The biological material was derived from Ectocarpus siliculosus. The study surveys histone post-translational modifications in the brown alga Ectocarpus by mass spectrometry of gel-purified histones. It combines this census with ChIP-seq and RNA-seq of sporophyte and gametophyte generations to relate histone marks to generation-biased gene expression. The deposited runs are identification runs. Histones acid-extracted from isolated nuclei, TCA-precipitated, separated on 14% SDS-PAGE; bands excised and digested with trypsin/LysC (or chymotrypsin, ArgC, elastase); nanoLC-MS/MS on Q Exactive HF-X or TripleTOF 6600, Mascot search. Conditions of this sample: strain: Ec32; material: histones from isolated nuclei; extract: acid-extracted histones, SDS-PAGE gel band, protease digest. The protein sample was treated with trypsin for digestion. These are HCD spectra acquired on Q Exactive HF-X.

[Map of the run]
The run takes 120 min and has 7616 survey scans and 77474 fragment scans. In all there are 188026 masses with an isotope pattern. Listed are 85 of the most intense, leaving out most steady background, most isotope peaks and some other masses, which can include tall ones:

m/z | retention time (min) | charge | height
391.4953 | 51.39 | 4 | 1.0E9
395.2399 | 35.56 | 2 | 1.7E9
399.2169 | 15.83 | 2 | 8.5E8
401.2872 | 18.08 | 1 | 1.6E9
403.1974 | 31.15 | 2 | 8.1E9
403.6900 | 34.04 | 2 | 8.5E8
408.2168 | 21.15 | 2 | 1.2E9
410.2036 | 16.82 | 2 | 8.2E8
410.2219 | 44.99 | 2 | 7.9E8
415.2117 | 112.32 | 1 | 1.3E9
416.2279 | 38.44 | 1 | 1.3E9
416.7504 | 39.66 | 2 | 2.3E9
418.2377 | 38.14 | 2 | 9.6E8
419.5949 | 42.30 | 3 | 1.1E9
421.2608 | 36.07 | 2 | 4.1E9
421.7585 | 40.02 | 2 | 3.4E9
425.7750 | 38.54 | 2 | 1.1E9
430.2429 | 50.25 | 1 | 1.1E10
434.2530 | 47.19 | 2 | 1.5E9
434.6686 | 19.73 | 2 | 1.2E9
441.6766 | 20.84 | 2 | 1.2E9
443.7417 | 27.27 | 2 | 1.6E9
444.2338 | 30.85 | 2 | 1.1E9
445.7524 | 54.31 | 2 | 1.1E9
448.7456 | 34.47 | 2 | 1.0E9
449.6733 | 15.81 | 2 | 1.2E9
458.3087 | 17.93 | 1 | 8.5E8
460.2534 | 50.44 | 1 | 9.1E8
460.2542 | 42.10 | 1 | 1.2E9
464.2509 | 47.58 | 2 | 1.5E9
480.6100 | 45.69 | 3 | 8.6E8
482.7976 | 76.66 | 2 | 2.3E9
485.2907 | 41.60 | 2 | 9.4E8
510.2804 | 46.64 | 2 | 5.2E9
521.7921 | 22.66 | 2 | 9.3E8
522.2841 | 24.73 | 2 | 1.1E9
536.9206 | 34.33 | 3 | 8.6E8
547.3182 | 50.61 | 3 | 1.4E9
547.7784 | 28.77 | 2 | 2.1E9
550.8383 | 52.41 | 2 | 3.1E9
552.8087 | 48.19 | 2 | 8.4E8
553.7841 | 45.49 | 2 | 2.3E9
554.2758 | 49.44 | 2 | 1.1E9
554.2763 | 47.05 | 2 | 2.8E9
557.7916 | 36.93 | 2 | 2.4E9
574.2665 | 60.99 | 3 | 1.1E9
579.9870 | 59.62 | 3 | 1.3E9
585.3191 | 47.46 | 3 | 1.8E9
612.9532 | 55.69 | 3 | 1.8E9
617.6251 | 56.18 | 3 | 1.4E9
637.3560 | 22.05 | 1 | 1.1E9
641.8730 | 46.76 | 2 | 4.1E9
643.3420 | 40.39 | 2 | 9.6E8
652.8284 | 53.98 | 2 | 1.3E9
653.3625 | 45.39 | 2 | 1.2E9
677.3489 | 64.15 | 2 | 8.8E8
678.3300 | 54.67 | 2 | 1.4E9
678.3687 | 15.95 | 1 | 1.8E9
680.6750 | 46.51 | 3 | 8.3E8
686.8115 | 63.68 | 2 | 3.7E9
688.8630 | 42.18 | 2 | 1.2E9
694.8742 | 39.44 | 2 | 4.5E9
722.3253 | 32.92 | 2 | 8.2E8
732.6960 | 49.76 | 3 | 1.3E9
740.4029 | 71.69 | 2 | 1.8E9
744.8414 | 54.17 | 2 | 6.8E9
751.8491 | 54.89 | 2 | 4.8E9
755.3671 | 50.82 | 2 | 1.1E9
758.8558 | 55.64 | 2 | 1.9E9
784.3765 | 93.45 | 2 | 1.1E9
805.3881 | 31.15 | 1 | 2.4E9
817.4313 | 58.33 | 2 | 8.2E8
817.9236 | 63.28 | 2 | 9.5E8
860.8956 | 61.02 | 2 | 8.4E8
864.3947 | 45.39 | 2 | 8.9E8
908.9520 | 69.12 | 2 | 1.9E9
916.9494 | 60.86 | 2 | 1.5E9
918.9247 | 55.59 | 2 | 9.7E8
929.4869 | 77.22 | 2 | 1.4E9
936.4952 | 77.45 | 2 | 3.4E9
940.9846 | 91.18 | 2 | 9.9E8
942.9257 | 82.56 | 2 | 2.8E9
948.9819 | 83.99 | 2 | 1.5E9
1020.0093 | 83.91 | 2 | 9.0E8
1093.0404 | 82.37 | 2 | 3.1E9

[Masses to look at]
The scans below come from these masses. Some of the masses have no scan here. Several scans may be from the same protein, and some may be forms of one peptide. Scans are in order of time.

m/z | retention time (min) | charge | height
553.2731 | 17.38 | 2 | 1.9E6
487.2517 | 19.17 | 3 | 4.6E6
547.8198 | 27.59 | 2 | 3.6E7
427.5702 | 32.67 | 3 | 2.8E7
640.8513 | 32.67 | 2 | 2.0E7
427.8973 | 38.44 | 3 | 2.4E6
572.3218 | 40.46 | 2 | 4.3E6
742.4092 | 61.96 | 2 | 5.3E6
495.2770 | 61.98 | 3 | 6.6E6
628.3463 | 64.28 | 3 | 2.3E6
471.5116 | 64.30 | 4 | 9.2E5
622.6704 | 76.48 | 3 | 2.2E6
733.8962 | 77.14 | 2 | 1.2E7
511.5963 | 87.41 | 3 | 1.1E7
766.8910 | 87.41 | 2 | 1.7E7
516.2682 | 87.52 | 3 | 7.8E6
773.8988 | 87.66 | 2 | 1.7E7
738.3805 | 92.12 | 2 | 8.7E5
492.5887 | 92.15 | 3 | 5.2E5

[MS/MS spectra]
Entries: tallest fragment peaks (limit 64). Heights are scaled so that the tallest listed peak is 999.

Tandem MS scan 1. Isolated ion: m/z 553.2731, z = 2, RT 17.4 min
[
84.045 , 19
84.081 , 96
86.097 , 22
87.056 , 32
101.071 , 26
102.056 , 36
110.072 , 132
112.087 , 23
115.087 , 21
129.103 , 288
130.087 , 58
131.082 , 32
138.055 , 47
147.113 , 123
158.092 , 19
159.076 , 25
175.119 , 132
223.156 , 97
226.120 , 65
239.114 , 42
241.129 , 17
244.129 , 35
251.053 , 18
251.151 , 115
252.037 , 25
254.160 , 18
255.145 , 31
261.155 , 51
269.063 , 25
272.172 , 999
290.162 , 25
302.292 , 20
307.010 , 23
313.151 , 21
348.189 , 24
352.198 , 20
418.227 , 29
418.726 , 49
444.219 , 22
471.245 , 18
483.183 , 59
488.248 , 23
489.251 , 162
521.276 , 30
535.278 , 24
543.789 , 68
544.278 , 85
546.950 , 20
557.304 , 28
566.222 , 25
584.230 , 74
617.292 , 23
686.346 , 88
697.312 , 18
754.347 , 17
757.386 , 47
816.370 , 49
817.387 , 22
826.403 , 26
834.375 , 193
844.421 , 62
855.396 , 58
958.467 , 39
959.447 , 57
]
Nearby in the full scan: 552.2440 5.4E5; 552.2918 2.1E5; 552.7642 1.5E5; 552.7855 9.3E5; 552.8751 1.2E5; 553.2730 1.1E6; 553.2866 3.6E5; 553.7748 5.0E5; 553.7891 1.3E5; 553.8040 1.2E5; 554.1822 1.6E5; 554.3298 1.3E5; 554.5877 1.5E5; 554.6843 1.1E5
Fragment ions: 84.045 (immonium E-H2O), 86.097 (immonium L/I), 102.056 (immonium E), 110.072 (immonium H), 112.087 (immonium R-NH3), 158.092 (y1-NH3), 175.119 (y1), 223.156 (a2), 239.114 (TH internal), 251.151 (b2), 254.160 (y2-H2O), 255.145 (y2-NH3), 272.172 (y2), 352.198 (b3), 471.245 (b4-H2O), 483.183 (HTED internal), 617.292 (y5), 754.347 (y6), 816.370 (b7-H2O), 834.375 (b7), 855.396 (y7)
Proposed sequence: HLTHTEDPR
Reliability: high
Not ruled out: none
Another precursor seems to contribute: TRGEIEASNK, 2+, precursor 552.79. Ions: 147.113 (y1), 261.155 (y2), 348.189 (y3), 444.219 (b4), 557.304 (b5), 686.346 (b6), 757.386 (b7), 844.421 (b8)

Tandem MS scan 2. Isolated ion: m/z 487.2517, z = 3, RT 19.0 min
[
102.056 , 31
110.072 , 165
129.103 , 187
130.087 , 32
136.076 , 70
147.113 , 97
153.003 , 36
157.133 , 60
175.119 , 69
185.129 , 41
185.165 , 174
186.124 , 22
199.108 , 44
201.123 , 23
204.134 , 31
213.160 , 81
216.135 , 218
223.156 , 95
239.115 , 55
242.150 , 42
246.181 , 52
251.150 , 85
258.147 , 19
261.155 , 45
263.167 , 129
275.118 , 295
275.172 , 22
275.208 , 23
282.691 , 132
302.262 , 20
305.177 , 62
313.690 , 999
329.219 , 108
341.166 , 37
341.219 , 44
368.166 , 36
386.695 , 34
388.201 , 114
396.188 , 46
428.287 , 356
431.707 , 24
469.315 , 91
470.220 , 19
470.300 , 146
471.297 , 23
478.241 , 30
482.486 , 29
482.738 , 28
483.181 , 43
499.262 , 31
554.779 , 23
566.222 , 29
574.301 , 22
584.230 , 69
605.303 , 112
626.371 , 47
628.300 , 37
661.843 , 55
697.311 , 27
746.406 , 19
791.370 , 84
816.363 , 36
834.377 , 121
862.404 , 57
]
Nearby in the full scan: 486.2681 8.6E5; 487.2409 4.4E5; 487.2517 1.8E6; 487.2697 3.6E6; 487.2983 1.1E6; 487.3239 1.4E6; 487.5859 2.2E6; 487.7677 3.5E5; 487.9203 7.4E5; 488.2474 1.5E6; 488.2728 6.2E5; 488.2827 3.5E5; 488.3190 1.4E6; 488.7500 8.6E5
Relative to scan 1, this peptide measures about 354.20 Da heavier. Shared peaks include that scan's b2 and b7. Moved by the same mass: that scan's y2 to 626.371 (y5 here).
Fragment ions: 102.056 (y1-H2O), 110.072 (immonium H), 199.108 (y2-H2O), 223.156 (a2), 251.150 (b2), 305.177 (y5-NH3(2+)), 313.690 (y5(2+)), 483.181 (HTED internal), 554.779 (y9(2+)), 605.303 (y10(2+)), 626.371 (y5), 661.843 (y11(2+)), 816.363 (b7-H2O), 834.377 (b7)
Proposed sequence: HLTHTEDPRRPT
Reliability: fairly high
Not ruled out: none

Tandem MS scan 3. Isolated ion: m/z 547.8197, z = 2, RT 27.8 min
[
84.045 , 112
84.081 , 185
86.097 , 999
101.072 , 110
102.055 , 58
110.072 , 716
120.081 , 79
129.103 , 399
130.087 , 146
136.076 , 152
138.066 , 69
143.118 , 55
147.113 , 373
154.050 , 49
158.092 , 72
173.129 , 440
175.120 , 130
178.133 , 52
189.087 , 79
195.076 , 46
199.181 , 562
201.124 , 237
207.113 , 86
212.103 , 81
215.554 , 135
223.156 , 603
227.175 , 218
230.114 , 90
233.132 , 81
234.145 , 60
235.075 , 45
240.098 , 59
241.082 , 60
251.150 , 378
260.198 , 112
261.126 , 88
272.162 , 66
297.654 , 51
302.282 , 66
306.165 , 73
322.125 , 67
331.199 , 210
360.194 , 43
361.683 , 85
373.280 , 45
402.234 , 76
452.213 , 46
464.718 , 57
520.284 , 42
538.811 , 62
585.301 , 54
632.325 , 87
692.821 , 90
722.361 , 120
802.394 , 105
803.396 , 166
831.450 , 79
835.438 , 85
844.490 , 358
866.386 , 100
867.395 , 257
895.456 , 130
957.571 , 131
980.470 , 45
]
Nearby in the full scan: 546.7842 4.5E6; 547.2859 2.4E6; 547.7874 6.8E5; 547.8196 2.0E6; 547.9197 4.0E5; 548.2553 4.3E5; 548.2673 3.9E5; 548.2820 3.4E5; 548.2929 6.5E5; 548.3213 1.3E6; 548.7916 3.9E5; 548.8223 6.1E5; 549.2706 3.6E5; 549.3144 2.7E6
Fragment ions: 84.045 (immonium Q-NH3), 84.081 (immonium K-NH3), 86.097 (immonium L/I), 101.072 (immonium Q), 110.072 (immonium H), 129.103 (y1-H2O), 130.087 (y1-NH3), 147.113 (y1), 199.181 (LL-CO internal), 212.103 (TQ-H2O internal), 223.156 (a2), 227.175 (LL internal), 230.114 (TQ internal), 251.150 (b2), 260.198 (y2), 297.654 (b5(2+)), 361.683 (b6(2+)), 373.280 (y3), 538.811 (p-H2O(2+)), 722.361 (b6), 835.438 (b7), 844.490 (y7), 957.571 (y8)
Proposed sequence: HITQNQLLK
Reliability: high
Not ruled out: none

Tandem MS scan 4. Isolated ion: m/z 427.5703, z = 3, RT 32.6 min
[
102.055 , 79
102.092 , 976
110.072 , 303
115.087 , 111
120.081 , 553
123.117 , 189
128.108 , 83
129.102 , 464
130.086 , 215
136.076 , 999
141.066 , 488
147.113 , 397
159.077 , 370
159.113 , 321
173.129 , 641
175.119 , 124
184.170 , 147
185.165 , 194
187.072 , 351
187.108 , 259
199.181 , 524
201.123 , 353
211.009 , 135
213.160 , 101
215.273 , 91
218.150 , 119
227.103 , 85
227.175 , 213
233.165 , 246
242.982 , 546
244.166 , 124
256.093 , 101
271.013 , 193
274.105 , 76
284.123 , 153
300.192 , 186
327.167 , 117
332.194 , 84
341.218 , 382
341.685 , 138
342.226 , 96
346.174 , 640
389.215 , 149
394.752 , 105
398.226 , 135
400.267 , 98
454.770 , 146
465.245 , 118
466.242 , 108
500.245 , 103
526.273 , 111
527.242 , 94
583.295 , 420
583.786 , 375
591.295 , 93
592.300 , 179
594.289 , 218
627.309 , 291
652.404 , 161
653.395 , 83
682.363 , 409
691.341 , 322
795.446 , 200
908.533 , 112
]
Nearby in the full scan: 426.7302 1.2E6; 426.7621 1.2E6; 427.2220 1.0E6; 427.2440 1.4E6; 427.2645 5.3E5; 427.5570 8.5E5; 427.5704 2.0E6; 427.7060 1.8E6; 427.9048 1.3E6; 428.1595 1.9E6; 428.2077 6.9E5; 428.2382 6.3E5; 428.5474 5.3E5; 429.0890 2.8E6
Fragment ions: 110.072 (immonium H), 129.102 (y1-H2O), 130.086 (y1-NH3), 147.113 (y1), 159.077 (a2), 187.072 (b2), 201.123 (y2-NH3), 218.150 (y2), 256.093 (b3-H2O), 274.105 (b3), 300.192 (SVL internal), 332.194 (y3), 341.685 (y7(2+)), 389.215 (y4), 398.226 (y8(2+)), 454.770 (y9(2+)), 526.273 (y5), 583.295 (y6), 682.363 (y7), 795.446 (y8), 908.533 (y9)
Proposed sequence: ADSVLLVGHGNAK
Reliability: high
Not ruled out: none

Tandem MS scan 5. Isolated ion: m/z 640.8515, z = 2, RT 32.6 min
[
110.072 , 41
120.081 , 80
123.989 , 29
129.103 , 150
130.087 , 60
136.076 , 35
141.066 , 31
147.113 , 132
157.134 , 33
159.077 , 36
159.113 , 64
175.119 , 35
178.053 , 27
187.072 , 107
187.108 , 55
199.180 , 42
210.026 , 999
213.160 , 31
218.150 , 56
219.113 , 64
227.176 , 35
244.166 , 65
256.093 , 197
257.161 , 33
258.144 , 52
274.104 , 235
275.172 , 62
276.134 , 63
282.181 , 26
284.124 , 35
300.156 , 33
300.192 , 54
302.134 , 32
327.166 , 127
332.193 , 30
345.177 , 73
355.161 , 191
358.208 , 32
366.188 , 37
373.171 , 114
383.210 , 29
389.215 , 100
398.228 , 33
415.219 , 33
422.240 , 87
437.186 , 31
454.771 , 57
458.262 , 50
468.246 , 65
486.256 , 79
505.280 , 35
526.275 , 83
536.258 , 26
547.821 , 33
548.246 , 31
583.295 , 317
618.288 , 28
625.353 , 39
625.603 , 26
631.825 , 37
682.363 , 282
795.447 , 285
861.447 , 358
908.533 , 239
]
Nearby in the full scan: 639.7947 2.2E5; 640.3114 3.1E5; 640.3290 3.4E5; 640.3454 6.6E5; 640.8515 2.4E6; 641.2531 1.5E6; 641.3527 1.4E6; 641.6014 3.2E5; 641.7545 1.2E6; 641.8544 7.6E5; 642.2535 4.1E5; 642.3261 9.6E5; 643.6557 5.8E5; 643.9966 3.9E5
Same neutral mass as scan 4, at another charge and at about the same time. Shared peaks include that scan's y4, y5, y6, y7, y8, y8(2+), y9 and y9(2+).
Fragment ions: 110.072 (immonium H), 129.103 (y1-H2O), 130.087 (y1-NH3), 147.113 (y1), 159.077 (a2), 159.113 (SV-CO internal), 187.072 (b2), 187.108 (SV internal), 199.180 (LL-CO internal), 213.160 (VL internal), 218.150 (y2), 227.176 (LL internal), 256.093 (b3-H2O), 274.104 (b3), 282.181 (SVL-H2O internal), 284.124 (DSV-H2O internal), 300.192 (SVL internal), 302.134 (DSV internal), 332.193 (y3), 345.177 (a4), 355.161 (b4-H2O), 373.171 (b4), 389.215 (y4), 398.228 (y8(2+)), 415.219 (DSVL internal), 454.771 (y9(2+)), 458.262 (a5), 468.246 (b5-H2O), 486.256 (b5), 526.275 (y5), 547.821 (y11(2+)), 583.295 (y6), 682.363 (y7), 795.447 (y8), 908.533 (y9)
Proposed sequence: ADSVLLVGHGNAK
Reliability: high
Not ruled out: none

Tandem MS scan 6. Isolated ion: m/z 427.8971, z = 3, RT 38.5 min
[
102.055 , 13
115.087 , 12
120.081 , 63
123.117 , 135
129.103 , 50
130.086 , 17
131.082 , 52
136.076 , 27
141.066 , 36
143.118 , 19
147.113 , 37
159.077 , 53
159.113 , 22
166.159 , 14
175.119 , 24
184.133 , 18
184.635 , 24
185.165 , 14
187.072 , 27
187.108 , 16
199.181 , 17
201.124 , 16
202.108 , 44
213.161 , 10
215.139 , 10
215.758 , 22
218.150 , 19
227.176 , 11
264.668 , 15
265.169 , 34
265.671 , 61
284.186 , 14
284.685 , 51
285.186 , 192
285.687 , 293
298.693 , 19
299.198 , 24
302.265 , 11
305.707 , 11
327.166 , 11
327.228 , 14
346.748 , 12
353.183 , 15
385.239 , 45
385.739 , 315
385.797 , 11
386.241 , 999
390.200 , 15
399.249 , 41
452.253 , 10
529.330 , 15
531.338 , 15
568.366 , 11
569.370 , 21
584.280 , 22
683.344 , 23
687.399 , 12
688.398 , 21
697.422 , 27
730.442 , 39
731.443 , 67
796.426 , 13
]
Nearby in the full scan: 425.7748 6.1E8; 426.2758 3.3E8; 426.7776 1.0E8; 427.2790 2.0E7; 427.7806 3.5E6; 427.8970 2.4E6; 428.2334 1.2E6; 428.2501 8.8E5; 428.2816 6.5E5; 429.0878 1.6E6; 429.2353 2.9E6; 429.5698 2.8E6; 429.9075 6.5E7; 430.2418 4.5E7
Compared with scan 4, the neutral mass is about 0.98 Da heavier. Shared peaks include scan 4's b2, y1 and y2. Moved by the same mass: that scan's y4 to 390.200, y6 to 584.280, y7 to 683.344, y8 to 796.426.
Fragment ions: 129.103 (y1-H2O), 130.086 (y1-NH3), 147.113 (y1), 159.077 (a2), 187.072 (b2), 201.124 (y2-NH3), 218.150 (y2), 390.200 (y4), 584.280 (y6), 683.344 (y7), 796.426 (y8)
Proposed sequence: ADSVLLVGHGN(deam)AK
Reliability: medium
Not ruled out: none

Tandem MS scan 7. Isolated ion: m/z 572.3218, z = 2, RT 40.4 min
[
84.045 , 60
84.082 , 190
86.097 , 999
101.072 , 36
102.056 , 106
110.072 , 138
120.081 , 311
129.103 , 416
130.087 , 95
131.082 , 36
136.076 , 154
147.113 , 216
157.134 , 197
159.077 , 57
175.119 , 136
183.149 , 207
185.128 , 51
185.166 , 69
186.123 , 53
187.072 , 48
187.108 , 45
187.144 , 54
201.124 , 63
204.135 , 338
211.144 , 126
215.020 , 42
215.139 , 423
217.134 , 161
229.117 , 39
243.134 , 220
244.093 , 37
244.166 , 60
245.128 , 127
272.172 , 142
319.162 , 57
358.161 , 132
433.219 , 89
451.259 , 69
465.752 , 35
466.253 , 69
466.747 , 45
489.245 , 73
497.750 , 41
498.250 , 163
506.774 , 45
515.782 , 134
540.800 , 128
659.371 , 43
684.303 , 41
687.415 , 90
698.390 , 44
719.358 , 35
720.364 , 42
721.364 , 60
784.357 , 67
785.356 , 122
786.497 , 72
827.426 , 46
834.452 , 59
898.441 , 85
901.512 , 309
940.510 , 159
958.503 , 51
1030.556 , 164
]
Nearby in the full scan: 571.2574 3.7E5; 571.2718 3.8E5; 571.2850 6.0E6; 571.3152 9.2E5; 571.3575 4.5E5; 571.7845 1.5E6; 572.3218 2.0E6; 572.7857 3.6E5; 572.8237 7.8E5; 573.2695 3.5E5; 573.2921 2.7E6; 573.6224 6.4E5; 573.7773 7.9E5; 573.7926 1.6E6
Fragment ions: 84.045 (immonium E-H2O), 84.082 (immonium K-NH3), 86.097 (immonium L/I), 102.056 (immonium E), 129.103 (y1-H2O), 130.087 (y1-NH3), 147.113 (y1), 186.123 (y2-H2O), 187.108 (y2-NH3), 204.135 (y2), 215.139 (a2), 243.134 (b2), 319.162 (y3), 358.161 (b3), 451.259 (y8(2+)), 506.774 (y9-H2O(2+)), 515.782 (y9(2+)), 687.415 (y6), 901.512 (y8), 940.510 (b8), 1030.556 (y9)
Proposed sequence: IEDVLRVDGK
Reliability: high
Not ruled out: none

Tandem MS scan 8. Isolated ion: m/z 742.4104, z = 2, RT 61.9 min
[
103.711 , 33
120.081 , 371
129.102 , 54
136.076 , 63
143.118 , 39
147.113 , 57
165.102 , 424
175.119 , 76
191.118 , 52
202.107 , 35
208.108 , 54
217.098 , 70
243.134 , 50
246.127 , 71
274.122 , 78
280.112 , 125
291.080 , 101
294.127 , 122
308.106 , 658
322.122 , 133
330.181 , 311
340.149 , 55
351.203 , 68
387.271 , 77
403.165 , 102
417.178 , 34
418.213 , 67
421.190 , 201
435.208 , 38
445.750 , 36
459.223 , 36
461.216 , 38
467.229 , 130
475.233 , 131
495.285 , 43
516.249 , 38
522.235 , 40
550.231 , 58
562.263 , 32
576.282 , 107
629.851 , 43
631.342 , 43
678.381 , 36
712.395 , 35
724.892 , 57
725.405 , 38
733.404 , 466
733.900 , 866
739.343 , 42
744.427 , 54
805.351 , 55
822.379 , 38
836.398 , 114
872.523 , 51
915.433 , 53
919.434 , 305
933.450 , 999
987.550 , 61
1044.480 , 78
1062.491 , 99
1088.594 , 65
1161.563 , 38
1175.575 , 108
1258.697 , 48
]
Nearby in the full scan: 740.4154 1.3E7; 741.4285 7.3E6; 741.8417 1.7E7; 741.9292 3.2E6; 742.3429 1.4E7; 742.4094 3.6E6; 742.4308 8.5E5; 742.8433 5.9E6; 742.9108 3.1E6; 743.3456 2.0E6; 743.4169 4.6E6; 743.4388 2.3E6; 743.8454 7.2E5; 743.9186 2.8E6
Fragment ions: 175.119 (y1), 208.108 (b2-H2O), 387.271 (y3), 629.851 (y11(2+)), 631.342 (y5), 678.381 (y12(2+)), 733.404 (p-H2O(2+)), 733.900 (p-NH3(2+)), 744.427 (y6), 872.523 (y7), 987.550 (y8), 1088.594 (y9), 1258.697 (y11)
Proposed sequence: QPGLTDKIEDVLR
Reliability: high
Not ruled out: none

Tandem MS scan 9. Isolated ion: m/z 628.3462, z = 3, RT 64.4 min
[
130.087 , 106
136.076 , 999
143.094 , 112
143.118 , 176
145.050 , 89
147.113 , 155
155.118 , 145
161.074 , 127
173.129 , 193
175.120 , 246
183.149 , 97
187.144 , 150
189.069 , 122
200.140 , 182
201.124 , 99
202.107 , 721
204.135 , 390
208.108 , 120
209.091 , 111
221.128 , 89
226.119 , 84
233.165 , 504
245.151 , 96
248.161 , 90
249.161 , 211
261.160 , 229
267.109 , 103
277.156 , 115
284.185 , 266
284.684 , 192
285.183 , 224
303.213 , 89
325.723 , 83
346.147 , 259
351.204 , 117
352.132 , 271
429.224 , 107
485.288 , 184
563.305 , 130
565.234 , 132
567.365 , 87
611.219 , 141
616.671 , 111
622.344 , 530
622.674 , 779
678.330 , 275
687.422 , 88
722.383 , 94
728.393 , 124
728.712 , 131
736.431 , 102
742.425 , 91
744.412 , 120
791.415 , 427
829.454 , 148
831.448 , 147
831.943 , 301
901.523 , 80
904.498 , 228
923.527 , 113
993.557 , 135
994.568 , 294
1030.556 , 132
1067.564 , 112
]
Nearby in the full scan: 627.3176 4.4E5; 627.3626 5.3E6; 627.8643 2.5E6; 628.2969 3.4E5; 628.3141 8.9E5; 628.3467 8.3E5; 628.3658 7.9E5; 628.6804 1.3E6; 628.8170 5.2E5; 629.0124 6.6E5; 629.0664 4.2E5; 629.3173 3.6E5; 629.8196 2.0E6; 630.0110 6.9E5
Compared with scan 7, this peptide measures about 739.39 Da heavier. Shared peaks include scan 7's y1, y2, y6, y8 and y9.
Fragment ions: 130.087 (y1-NH3), 147.113 (y1), 204.135 (y2), 208.108 (b2-H2O), 209.091 (b2-NH3), 226.119 (b2), 622.344 (p-H2O(3+)), 622.674 (p-NH3(3+)), 687.422 (y6), 722.383 (b7-H2O), 744.412 (y13(2+)), 829.454 (y15(2+)), 831.448 (b15-H2O(2+)), 831.943 (b15-NH3(2+)), 901.523 (y8), 1030.556 (y9)
Proposed sequence: QPGLTDKIEDVLRVDGK
Reliability: fairly high
Not ruled out: none

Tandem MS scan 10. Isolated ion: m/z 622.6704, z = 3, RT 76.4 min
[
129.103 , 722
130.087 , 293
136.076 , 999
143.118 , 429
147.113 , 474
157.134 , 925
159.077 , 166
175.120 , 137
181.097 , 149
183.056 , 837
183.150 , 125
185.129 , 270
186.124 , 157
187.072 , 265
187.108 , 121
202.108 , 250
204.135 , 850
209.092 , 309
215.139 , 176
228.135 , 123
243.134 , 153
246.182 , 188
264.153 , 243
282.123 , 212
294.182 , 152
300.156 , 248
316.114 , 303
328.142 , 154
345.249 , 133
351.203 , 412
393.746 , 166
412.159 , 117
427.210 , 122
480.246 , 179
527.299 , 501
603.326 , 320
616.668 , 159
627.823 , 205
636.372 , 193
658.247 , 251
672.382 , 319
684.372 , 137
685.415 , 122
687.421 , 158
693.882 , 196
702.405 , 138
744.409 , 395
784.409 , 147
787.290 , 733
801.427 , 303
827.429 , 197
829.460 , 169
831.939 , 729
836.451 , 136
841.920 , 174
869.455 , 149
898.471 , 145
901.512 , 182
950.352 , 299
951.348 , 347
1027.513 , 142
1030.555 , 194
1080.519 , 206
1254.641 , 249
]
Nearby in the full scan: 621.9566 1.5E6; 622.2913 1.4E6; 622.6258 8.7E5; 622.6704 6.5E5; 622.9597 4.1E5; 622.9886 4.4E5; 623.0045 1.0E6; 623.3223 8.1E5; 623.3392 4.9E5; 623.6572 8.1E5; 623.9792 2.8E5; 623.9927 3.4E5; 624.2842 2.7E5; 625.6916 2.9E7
Compared with scan 9, the neutral mass is about 17.03 Da lighter. Shared peaks include scan 9's y1, y2, y6, y8, y9, y13(2+) and y15(2+). Moved by the same mass: that scan's b2 to 209.092.
Fragment ions: 129.103 (y1-H2O), 130.087 (y1-NH3), 147.113 (y1), 181.097 (a2), 186.124 (y2-H2O), 187.108 (y2-NH3), 204.135 (y2), 209.092 (b2), 393.746 (y7(2+)), 480.246 (b5), 616.668 (p-H2O(3+)), 636.372 (y11(2+)), 687.421 (y6), 693.882 (y12(2+)), 744.409 (y13(2+)), 829.460 (y15(2+)), 831.939 (b15(2+)), 836.451 (b8), 901.512 (y8), 1030.555 (y9), 1080.519 (b10)
Proposed sequence: (pyro)-QPGLTDKIEDVLRVDGK
Reliability: high
Not ruled out: none

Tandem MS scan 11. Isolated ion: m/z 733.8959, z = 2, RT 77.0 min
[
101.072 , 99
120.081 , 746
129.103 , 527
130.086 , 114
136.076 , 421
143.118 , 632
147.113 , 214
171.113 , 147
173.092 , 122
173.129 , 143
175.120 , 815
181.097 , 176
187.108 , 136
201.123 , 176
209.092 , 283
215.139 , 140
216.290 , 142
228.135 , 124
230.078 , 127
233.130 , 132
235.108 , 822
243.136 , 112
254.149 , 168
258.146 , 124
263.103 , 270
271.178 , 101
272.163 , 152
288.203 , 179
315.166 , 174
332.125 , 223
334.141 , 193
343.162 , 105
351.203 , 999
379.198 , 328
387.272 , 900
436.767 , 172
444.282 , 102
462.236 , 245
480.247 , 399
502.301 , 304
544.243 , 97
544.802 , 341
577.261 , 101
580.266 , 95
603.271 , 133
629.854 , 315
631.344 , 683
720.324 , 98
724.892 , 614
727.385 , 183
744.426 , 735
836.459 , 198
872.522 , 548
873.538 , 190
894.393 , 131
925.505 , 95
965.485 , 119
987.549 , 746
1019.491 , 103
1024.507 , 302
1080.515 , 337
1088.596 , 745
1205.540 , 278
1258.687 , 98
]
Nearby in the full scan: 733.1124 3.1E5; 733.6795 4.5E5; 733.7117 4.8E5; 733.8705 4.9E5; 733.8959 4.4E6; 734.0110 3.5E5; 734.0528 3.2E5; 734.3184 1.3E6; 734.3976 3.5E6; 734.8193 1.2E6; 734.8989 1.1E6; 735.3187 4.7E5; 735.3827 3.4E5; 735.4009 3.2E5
Relative to scan 8, the neutral mass is about 17.03 Da lighter. Shared peaks include scan 8's y1, y3, y5, y6, y7, y8, y9 and y11(2+).
Fragment ions: 101.072 (immonium Q), 143.118 (GL-CO internal), 171.113 (GL internal), 175.120 (y1), 181.097 (a2), 209.092 (b2), 215.139 (LT internal), 243.136 (IE internal), 254.149 (GLT-H2O internal), 271.178 (y2-NH3), 272.163 (GLT internal), 288.203 (y2), 351.203 (a4), 379.198 (b4), 387.272 (y3), 436.767 (y7(2+)), 462.236 (b5-H2O), 480.247 (b5), 502.301 (y4), 544.802 (y9(2+)), 577.261 (b6-H2O), 629.854 (y11(2+)), 631.344 (y5), 724.892 (p-H2O(2+)), 744.426 (y6), 836.459 (b8), 872.522 (y7), 987.549 (y8), 1080.515 (b10), 1088.596 (y9)
Proposed sequence: (pyro)-QPGLTDKIEDVLR
Reliability: high
Not ruled out: none

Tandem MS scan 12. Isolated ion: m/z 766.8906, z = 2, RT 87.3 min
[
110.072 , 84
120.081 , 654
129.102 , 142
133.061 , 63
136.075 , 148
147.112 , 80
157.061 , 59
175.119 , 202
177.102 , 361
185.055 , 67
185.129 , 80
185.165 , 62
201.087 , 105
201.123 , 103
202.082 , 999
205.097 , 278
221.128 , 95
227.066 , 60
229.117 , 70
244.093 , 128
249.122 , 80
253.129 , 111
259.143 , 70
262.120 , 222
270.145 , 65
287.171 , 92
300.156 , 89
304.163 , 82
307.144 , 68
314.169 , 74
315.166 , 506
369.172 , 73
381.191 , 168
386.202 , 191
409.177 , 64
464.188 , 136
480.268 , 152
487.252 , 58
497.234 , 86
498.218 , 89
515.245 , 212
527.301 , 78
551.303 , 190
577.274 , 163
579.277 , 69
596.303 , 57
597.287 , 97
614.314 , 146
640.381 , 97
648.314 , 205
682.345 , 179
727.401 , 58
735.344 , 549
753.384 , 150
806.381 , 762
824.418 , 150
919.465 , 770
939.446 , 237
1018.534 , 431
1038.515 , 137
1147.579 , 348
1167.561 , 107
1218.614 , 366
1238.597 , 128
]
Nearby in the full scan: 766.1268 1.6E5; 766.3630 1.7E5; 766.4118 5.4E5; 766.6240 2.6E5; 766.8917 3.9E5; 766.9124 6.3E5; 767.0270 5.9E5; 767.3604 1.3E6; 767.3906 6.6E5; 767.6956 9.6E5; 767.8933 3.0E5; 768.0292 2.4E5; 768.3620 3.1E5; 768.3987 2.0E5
Fragment ions: 175.119 (y1), 185.055 (b2-NH3), 185.129 (IA internal), 201.087 (AE internal), 201.123 (EV-CO internal), 202.082 (b2), 229.117 (EV internal), 287.171 (a3), 300.156 (AEV internal), 304.163 (y2), 314.169 (IAE internal), 315.166 (b3), 369.172 (b4-NH3), 386.202 (b4), 464.188 (y3), 487.252 (a5), 497.234 (b5-H2O), 498.218 (b5-NH3), 515.245 (b5), 577.274 (y4), 596.303 (b6-H2O), 597.287 (b6-NH3), 614.314 (b6), 648.314 (y5), 727.401 (b7), 735.344 (y6), 806.381 (y7), 919.465 (y8), 1018.534 (y9), 1147.579 (y10), 1218.614 (y11)
Proposed sequence: SNIAEVLASALC(cam)ER
Reliability: high
Not ruled out: none

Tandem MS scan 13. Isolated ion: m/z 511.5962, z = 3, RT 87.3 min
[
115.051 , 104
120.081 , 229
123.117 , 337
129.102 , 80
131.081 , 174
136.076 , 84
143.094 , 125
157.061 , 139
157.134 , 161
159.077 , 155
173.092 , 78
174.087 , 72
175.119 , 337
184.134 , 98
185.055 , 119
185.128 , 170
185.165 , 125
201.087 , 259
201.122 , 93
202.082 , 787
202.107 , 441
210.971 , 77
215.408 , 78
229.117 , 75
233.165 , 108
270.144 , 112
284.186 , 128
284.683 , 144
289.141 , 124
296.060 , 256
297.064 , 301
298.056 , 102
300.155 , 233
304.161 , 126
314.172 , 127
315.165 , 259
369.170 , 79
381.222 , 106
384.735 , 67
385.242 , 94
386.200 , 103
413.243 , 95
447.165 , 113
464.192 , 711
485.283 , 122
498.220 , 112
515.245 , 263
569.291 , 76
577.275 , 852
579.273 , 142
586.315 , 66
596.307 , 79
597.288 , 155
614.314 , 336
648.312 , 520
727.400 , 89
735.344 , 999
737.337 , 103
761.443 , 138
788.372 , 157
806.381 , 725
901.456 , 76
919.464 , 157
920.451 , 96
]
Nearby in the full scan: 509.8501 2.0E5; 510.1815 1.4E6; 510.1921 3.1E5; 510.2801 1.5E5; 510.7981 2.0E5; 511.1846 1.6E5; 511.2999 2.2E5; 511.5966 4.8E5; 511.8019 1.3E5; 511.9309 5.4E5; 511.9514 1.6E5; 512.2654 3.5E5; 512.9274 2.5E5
Same neutral mass as scan 12, at another charge and at about the same time. Recurring here: scan 12's y1, y2, y3, y4, y5, y6, y7 and y8.
Fragment ions: 131.081 (AS-CO internal), 157.134 (IA-CO internal), 159.077 (AS internal), 173.092 (AE-CO internal), 174.087 (a2), 175.119 (y1), 185.055 (b2-NH3), 185.128 (IA internal), 201.087 (AE internal), 201.122 (EV-CO internal), 202.082 (b2), 229.117 (EV internal), 289.141 (y4(2+)), 300.155 (AEV internal), 304.161 (y2), 314.172 (IAE internal), 315.165 (b3), 386.200 (b4), 447.165 (y3-NH3), 464.192 (y3), 498.220 (b5-NH3), 515.245 (b5), 577.275 (y4), 586.315 (a6), 596.307 (b6-H2O), 597.288 (b6-NH3), 614.314 (b6), 648.312 (y5), 727.400 (b7), 735.344 (y6), 788.372 (y7-H2O), 806.381 (y7), 901.456 (y8-H2O), 919.464 (y8)
Proposed sequence: SNIAEVLASALC(cam)ER
Reliability: high
Not ruled out: none

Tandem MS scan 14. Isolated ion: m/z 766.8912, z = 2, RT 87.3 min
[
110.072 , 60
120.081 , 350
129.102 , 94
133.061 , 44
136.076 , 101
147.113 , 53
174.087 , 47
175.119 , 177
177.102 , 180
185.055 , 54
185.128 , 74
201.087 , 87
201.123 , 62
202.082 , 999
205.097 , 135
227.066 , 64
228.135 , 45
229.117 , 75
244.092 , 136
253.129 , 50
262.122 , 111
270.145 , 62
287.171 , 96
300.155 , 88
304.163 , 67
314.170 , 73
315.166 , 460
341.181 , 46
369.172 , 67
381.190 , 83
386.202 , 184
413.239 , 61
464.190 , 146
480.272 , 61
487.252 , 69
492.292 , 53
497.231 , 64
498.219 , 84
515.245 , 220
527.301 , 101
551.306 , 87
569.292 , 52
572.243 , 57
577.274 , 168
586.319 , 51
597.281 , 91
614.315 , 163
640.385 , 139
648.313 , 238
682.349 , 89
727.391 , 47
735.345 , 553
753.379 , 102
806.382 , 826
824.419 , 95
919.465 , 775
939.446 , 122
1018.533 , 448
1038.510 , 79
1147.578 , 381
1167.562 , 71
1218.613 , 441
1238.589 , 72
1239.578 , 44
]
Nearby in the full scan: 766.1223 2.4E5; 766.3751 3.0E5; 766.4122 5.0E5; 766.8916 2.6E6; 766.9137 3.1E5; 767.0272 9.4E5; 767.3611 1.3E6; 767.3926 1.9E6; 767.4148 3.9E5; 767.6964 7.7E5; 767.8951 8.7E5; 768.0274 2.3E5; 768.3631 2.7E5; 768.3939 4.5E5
Same neutral mass as scan 13, at another charge and at about the same time. The peaks in common include scan 13's y1, y2, y3, y4, y5, y6, y7 and y8.
Fragment ions: 174.087 (a2), 175.119 (y1), 185.055 (b2-NH3), 185.128 (IA internal), 201.087 (AE internal), 201.123 (EV-CO internal), 202.082 (b2), 228.135 (NI internal), 229.117 (EV internal), 287.171 (a3), 300.155 (AEV internal), 304.163 (y2), 314.170 (IAE internal), 315.166 (b3), 369.172 (b4-NH3), 386.202 (b4), 413.239 (IAEV internal), 464.190 (y3), 487.252 (a5), 497.231 (b5-H2O), 498.219 (b5-NH3), 515.245 (b5), 577.274 (y4), 586.319 (a6), 597.281 (b6-NH3), 614.315 (b6), 648.313 (y5), 727.391 (b7), 735.345 (y6), 806.382 (y7), 919.465 (y8), 1018.533 (y9), 1147.578 (y10), 1218.613 (y11)
Proposed sequence: SNIAEVLASALC(cam)ER
Reliability: high
Not ruled out: none

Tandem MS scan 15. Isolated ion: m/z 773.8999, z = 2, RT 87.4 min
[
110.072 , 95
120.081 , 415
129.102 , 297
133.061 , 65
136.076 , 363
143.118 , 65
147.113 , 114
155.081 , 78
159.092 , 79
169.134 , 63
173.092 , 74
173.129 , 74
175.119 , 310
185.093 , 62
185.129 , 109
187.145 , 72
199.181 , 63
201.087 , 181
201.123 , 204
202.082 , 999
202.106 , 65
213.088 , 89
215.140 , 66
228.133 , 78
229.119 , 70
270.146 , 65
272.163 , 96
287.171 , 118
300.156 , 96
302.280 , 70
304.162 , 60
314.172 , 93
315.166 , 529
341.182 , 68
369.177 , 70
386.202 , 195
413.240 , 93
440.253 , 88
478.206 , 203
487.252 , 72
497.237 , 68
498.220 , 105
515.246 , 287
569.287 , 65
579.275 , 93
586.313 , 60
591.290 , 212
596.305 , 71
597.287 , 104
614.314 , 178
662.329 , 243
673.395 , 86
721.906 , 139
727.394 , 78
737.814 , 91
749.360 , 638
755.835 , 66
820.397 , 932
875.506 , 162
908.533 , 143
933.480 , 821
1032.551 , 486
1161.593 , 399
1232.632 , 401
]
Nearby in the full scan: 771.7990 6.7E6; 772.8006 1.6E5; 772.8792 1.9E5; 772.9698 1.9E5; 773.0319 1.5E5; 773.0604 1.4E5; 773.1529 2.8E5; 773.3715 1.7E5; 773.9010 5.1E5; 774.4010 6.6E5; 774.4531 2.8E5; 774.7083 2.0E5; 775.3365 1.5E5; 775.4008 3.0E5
Relative to scan 14, the neutral mass is about 14.02 Da heavier. Recurring here: that scan's b2, b3, b4, b5, b6, b7, y1 and y2. Moved by the same mass: that scan's y3 to 478.206, y4 to 591.290, y5 to 662.329, y6 to 749.360, y7 to 820.397.
Fragment ions: 173.092 (AE-CO internal), 175.119 (y1), 185.129 (IA internal), 201.087 (AE internal), 201.123 (EV-CO internal), 202.082 (b2), 228.133 (NI internal), 229.119 (EV internal), 287.171 (a3), 300.156 (AEV internal), 304.162 (y2), 314.172 (IAE internal), 315.166 (b3), 369.177 (b4-NH3), 386.202 (b4), 413.240 (IAEV internal), 478.206 (y3), 487.252 (a5), 497.237 (b5-H2O), 498.220 (b5-NH3), 515.246 (b5), 591.290 (y4), 596.305 (b6-H2O), 597.287 (b6-NH3), 614.314 (b6), 662.329 (y5), 727.394 (b7), 749.360 (y6), 820.397 (y7), 933.480 (y8), 1032.551 (y9), 1161.593 (y10), 1232.632 (y11)
Proposed sequence: SNIAEVLASALC(pam)ER
Reliability: fairly high
Not ruled out: none

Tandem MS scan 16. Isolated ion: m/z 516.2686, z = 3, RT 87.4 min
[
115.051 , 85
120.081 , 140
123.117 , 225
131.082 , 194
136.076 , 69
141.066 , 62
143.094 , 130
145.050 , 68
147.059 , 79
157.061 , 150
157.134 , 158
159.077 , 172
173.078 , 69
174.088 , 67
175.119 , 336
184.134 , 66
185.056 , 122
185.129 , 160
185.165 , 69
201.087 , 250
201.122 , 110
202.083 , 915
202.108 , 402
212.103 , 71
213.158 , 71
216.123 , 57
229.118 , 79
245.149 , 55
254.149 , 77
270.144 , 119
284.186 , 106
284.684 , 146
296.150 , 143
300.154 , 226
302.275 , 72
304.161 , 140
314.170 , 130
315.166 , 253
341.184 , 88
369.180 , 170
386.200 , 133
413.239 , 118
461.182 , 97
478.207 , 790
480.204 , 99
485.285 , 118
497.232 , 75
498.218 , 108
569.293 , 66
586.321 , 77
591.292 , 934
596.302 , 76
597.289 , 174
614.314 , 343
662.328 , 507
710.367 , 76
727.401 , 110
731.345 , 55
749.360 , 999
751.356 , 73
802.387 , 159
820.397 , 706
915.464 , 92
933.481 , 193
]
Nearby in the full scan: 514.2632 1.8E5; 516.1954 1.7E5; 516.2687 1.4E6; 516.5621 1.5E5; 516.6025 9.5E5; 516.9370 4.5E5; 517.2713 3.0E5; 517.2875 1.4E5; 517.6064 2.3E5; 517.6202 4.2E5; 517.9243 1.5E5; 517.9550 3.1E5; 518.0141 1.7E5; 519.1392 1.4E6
The same neutral mass as scan 15, at another charge and at about the same time. Shared peaks include that scan's y1, y2, y3, y4, y5, y6, y7 and y8.
Fragment ions: 131.082 (AS-CO internal), 141.066 (AS-H2O internal), 157.134 (IA-CO internal), 159.077 (AS internal), 174.088 (a2), 175.119 (y1), 185.056 (b2-NH3), 185.129 (IA internal), 185.165 (VL-CO internal), 201.087 (AE internal), 201.122 (EV-CO internal), 202.083 (b2), 213.158 (VL internal), 229.118 (EV internal), 296.150 (y4(2+)), 300.154 (AEV internal), 304.161 (y2), 314.170 (IAE internal), 315.166 (b3), 369.180 (b4-NH3), 386.200 (b4), 413.239 (IAEV internal), 461.182 (y3-NH3), 478.207 (y3), 497.232 (b5-H2O), 498.218 (b5-NH3), 586.321 (a6), 591.292 (y4), 596.302 (b6-H2O), 597.289 (b6-NH3), 614.314 (b6), 662.328 (y5), 710.367 (b7-NH3), 727.401 (b7), 731.345 (y6-H2O), 749.360 (y6), 802.387 (y7-H2O), 820.397 (y7), 915.464 (y8-H2O), 933.481 (y8)
Proposed sequence: SNIAEVLASALC(pam)ER
Reliability: fairly high
Not ruled out: none

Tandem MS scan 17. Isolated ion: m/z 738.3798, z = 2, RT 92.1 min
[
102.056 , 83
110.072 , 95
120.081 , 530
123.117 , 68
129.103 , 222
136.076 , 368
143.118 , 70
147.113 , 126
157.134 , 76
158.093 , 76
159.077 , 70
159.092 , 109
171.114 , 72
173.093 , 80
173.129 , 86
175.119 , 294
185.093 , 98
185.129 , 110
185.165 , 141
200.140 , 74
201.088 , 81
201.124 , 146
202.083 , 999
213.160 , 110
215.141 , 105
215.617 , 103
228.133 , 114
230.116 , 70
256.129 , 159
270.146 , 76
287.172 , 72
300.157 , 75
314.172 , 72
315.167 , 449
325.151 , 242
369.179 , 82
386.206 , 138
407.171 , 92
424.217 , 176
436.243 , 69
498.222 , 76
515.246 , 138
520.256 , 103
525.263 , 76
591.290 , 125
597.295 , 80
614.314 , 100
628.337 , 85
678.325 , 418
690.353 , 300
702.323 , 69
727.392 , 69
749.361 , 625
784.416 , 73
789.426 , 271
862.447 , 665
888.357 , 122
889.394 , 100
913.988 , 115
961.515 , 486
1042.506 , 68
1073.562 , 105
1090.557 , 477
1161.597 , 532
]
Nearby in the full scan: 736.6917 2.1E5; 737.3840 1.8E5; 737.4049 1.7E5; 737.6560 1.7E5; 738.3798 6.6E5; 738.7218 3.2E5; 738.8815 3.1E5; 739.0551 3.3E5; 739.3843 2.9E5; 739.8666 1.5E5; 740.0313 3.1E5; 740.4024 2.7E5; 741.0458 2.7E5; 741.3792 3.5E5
Against scan 12, the neutral mass is about 57.02 Da lighter. The peaks in common include scan 12's b2, b3, b4, b5, b6, b7 and y1. Moved by the same mass: scan 12's y3 to 407.171, y4 to 520.256, y5 to 591.290, y6 to 678.325, y7 to 749.361.
Fragment ions: 102.056 (immonium E), 157.134 (IA-CO internal), 158.093 (y1-NH3), 159.077 (AS internal), 173.093 (AE-CO internal), 175.119 (y1), 185.129 (IA internal), 185.165 (VL-CO internal), 200.140 (NI-CO internal), 201.088 (AE internal), 202.083 (b2), 213.160 (VL internal), 228.133 (NI internal), 230.116 (ASA internal), 287.172 (a3), 300.157 (AEV internal), 314.172 (IAE internal), 315.167 (b3), 369.179 (b4-NH3), 386.206 (b4), 407.171 (y3), 498.222 (b5-NH3), 515.246 (b5), 520.256 (y4), 591.290 (y5), 614.314 (b6), 678.325 (y6), 727.392 (b7), 749.361 (y7), 862.447 (y8), 961.515 (y9), 1090.557 (y10), 1161.597 (y11)
Proposed sequence: SNIAEVLASALCER
Reliability: high
Not ruled out: none

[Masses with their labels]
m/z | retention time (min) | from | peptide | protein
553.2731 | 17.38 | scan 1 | HLTHTEDPR | Uncharacterized protein (D8LE73)
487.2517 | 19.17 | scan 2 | HLTHTEDPRRPT | Uncharacterized protein (D8LE73)
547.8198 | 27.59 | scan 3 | HITQNQLLK | Uncharacterized protein (D8LE73)
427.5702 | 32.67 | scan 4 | ADSVLLVGHGNAK | Uncharacterized protein (D8LE73)
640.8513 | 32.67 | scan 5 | ADSVLLVGHGNAK | Uncharacterized protein (D8LE73)
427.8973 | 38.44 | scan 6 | ADSVLLVGHGN(deam)AK (uncertain) | Uncharacterized protein (D8LE73), if the peptide is right
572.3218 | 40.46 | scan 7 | IEDVLRVDGK | Uncharacterized protein (D8LE73)
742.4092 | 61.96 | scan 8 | QPGLTDKIEDVLR | Uncharacterized protein (D8LE73)
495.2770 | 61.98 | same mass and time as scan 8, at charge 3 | QPGLTDKIEDVLR | Uncharacterized protein (D8LE73)
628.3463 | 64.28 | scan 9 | QPGLTDKIEDVLRVDGK | Uncharacterized protein (D8LE73)
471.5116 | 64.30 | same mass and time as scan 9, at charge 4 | QPGLTDKIEDVLRVDGK | Uncharacterized protein (D8LE73)
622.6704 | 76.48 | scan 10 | (pyro)-QPGLTDKIEDVLRVDGK | Uncharacterized protein (D8LE73)
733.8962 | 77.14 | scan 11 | (pyro)-QPGLTDKIEDVLR | Uncharacterized protein (D8LE73)
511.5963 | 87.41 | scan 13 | SNIAEVLASALC(cam)ER | Uncharacterized protein (D8LE73)
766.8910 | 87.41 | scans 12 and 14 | SNIAEVLASALC(cam)ER | Uncharacterized protein (D8LE73)
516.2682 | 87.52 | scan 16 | SNIAEVLASALC(pam)ER | Uncharacterized protein (D8LE73)
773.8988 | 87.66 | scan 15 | SNIAEVLASALC(pam)ER | Uncharacterized protein (D8LE73)
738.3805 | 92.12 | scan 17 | SNIAEVLASALCER | Uncharacterized protein (D8LE73)
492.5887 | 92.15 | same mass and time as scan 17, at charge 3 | SNIAEVLASALCER | Uncharacterized protein (D8LE73)

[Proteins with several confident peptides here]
- Scans 1, 2, 3, 4, 5, 7, 8, 9, 10, 11, 12, 13, 14, 15, 16 and 17: 8 peptides of Uncharacterized protein (Esi_0013_0050, D8LE73). These scans cover residues 11-63 and 68-79 of its 79 residues. Scan 6 may belong here too.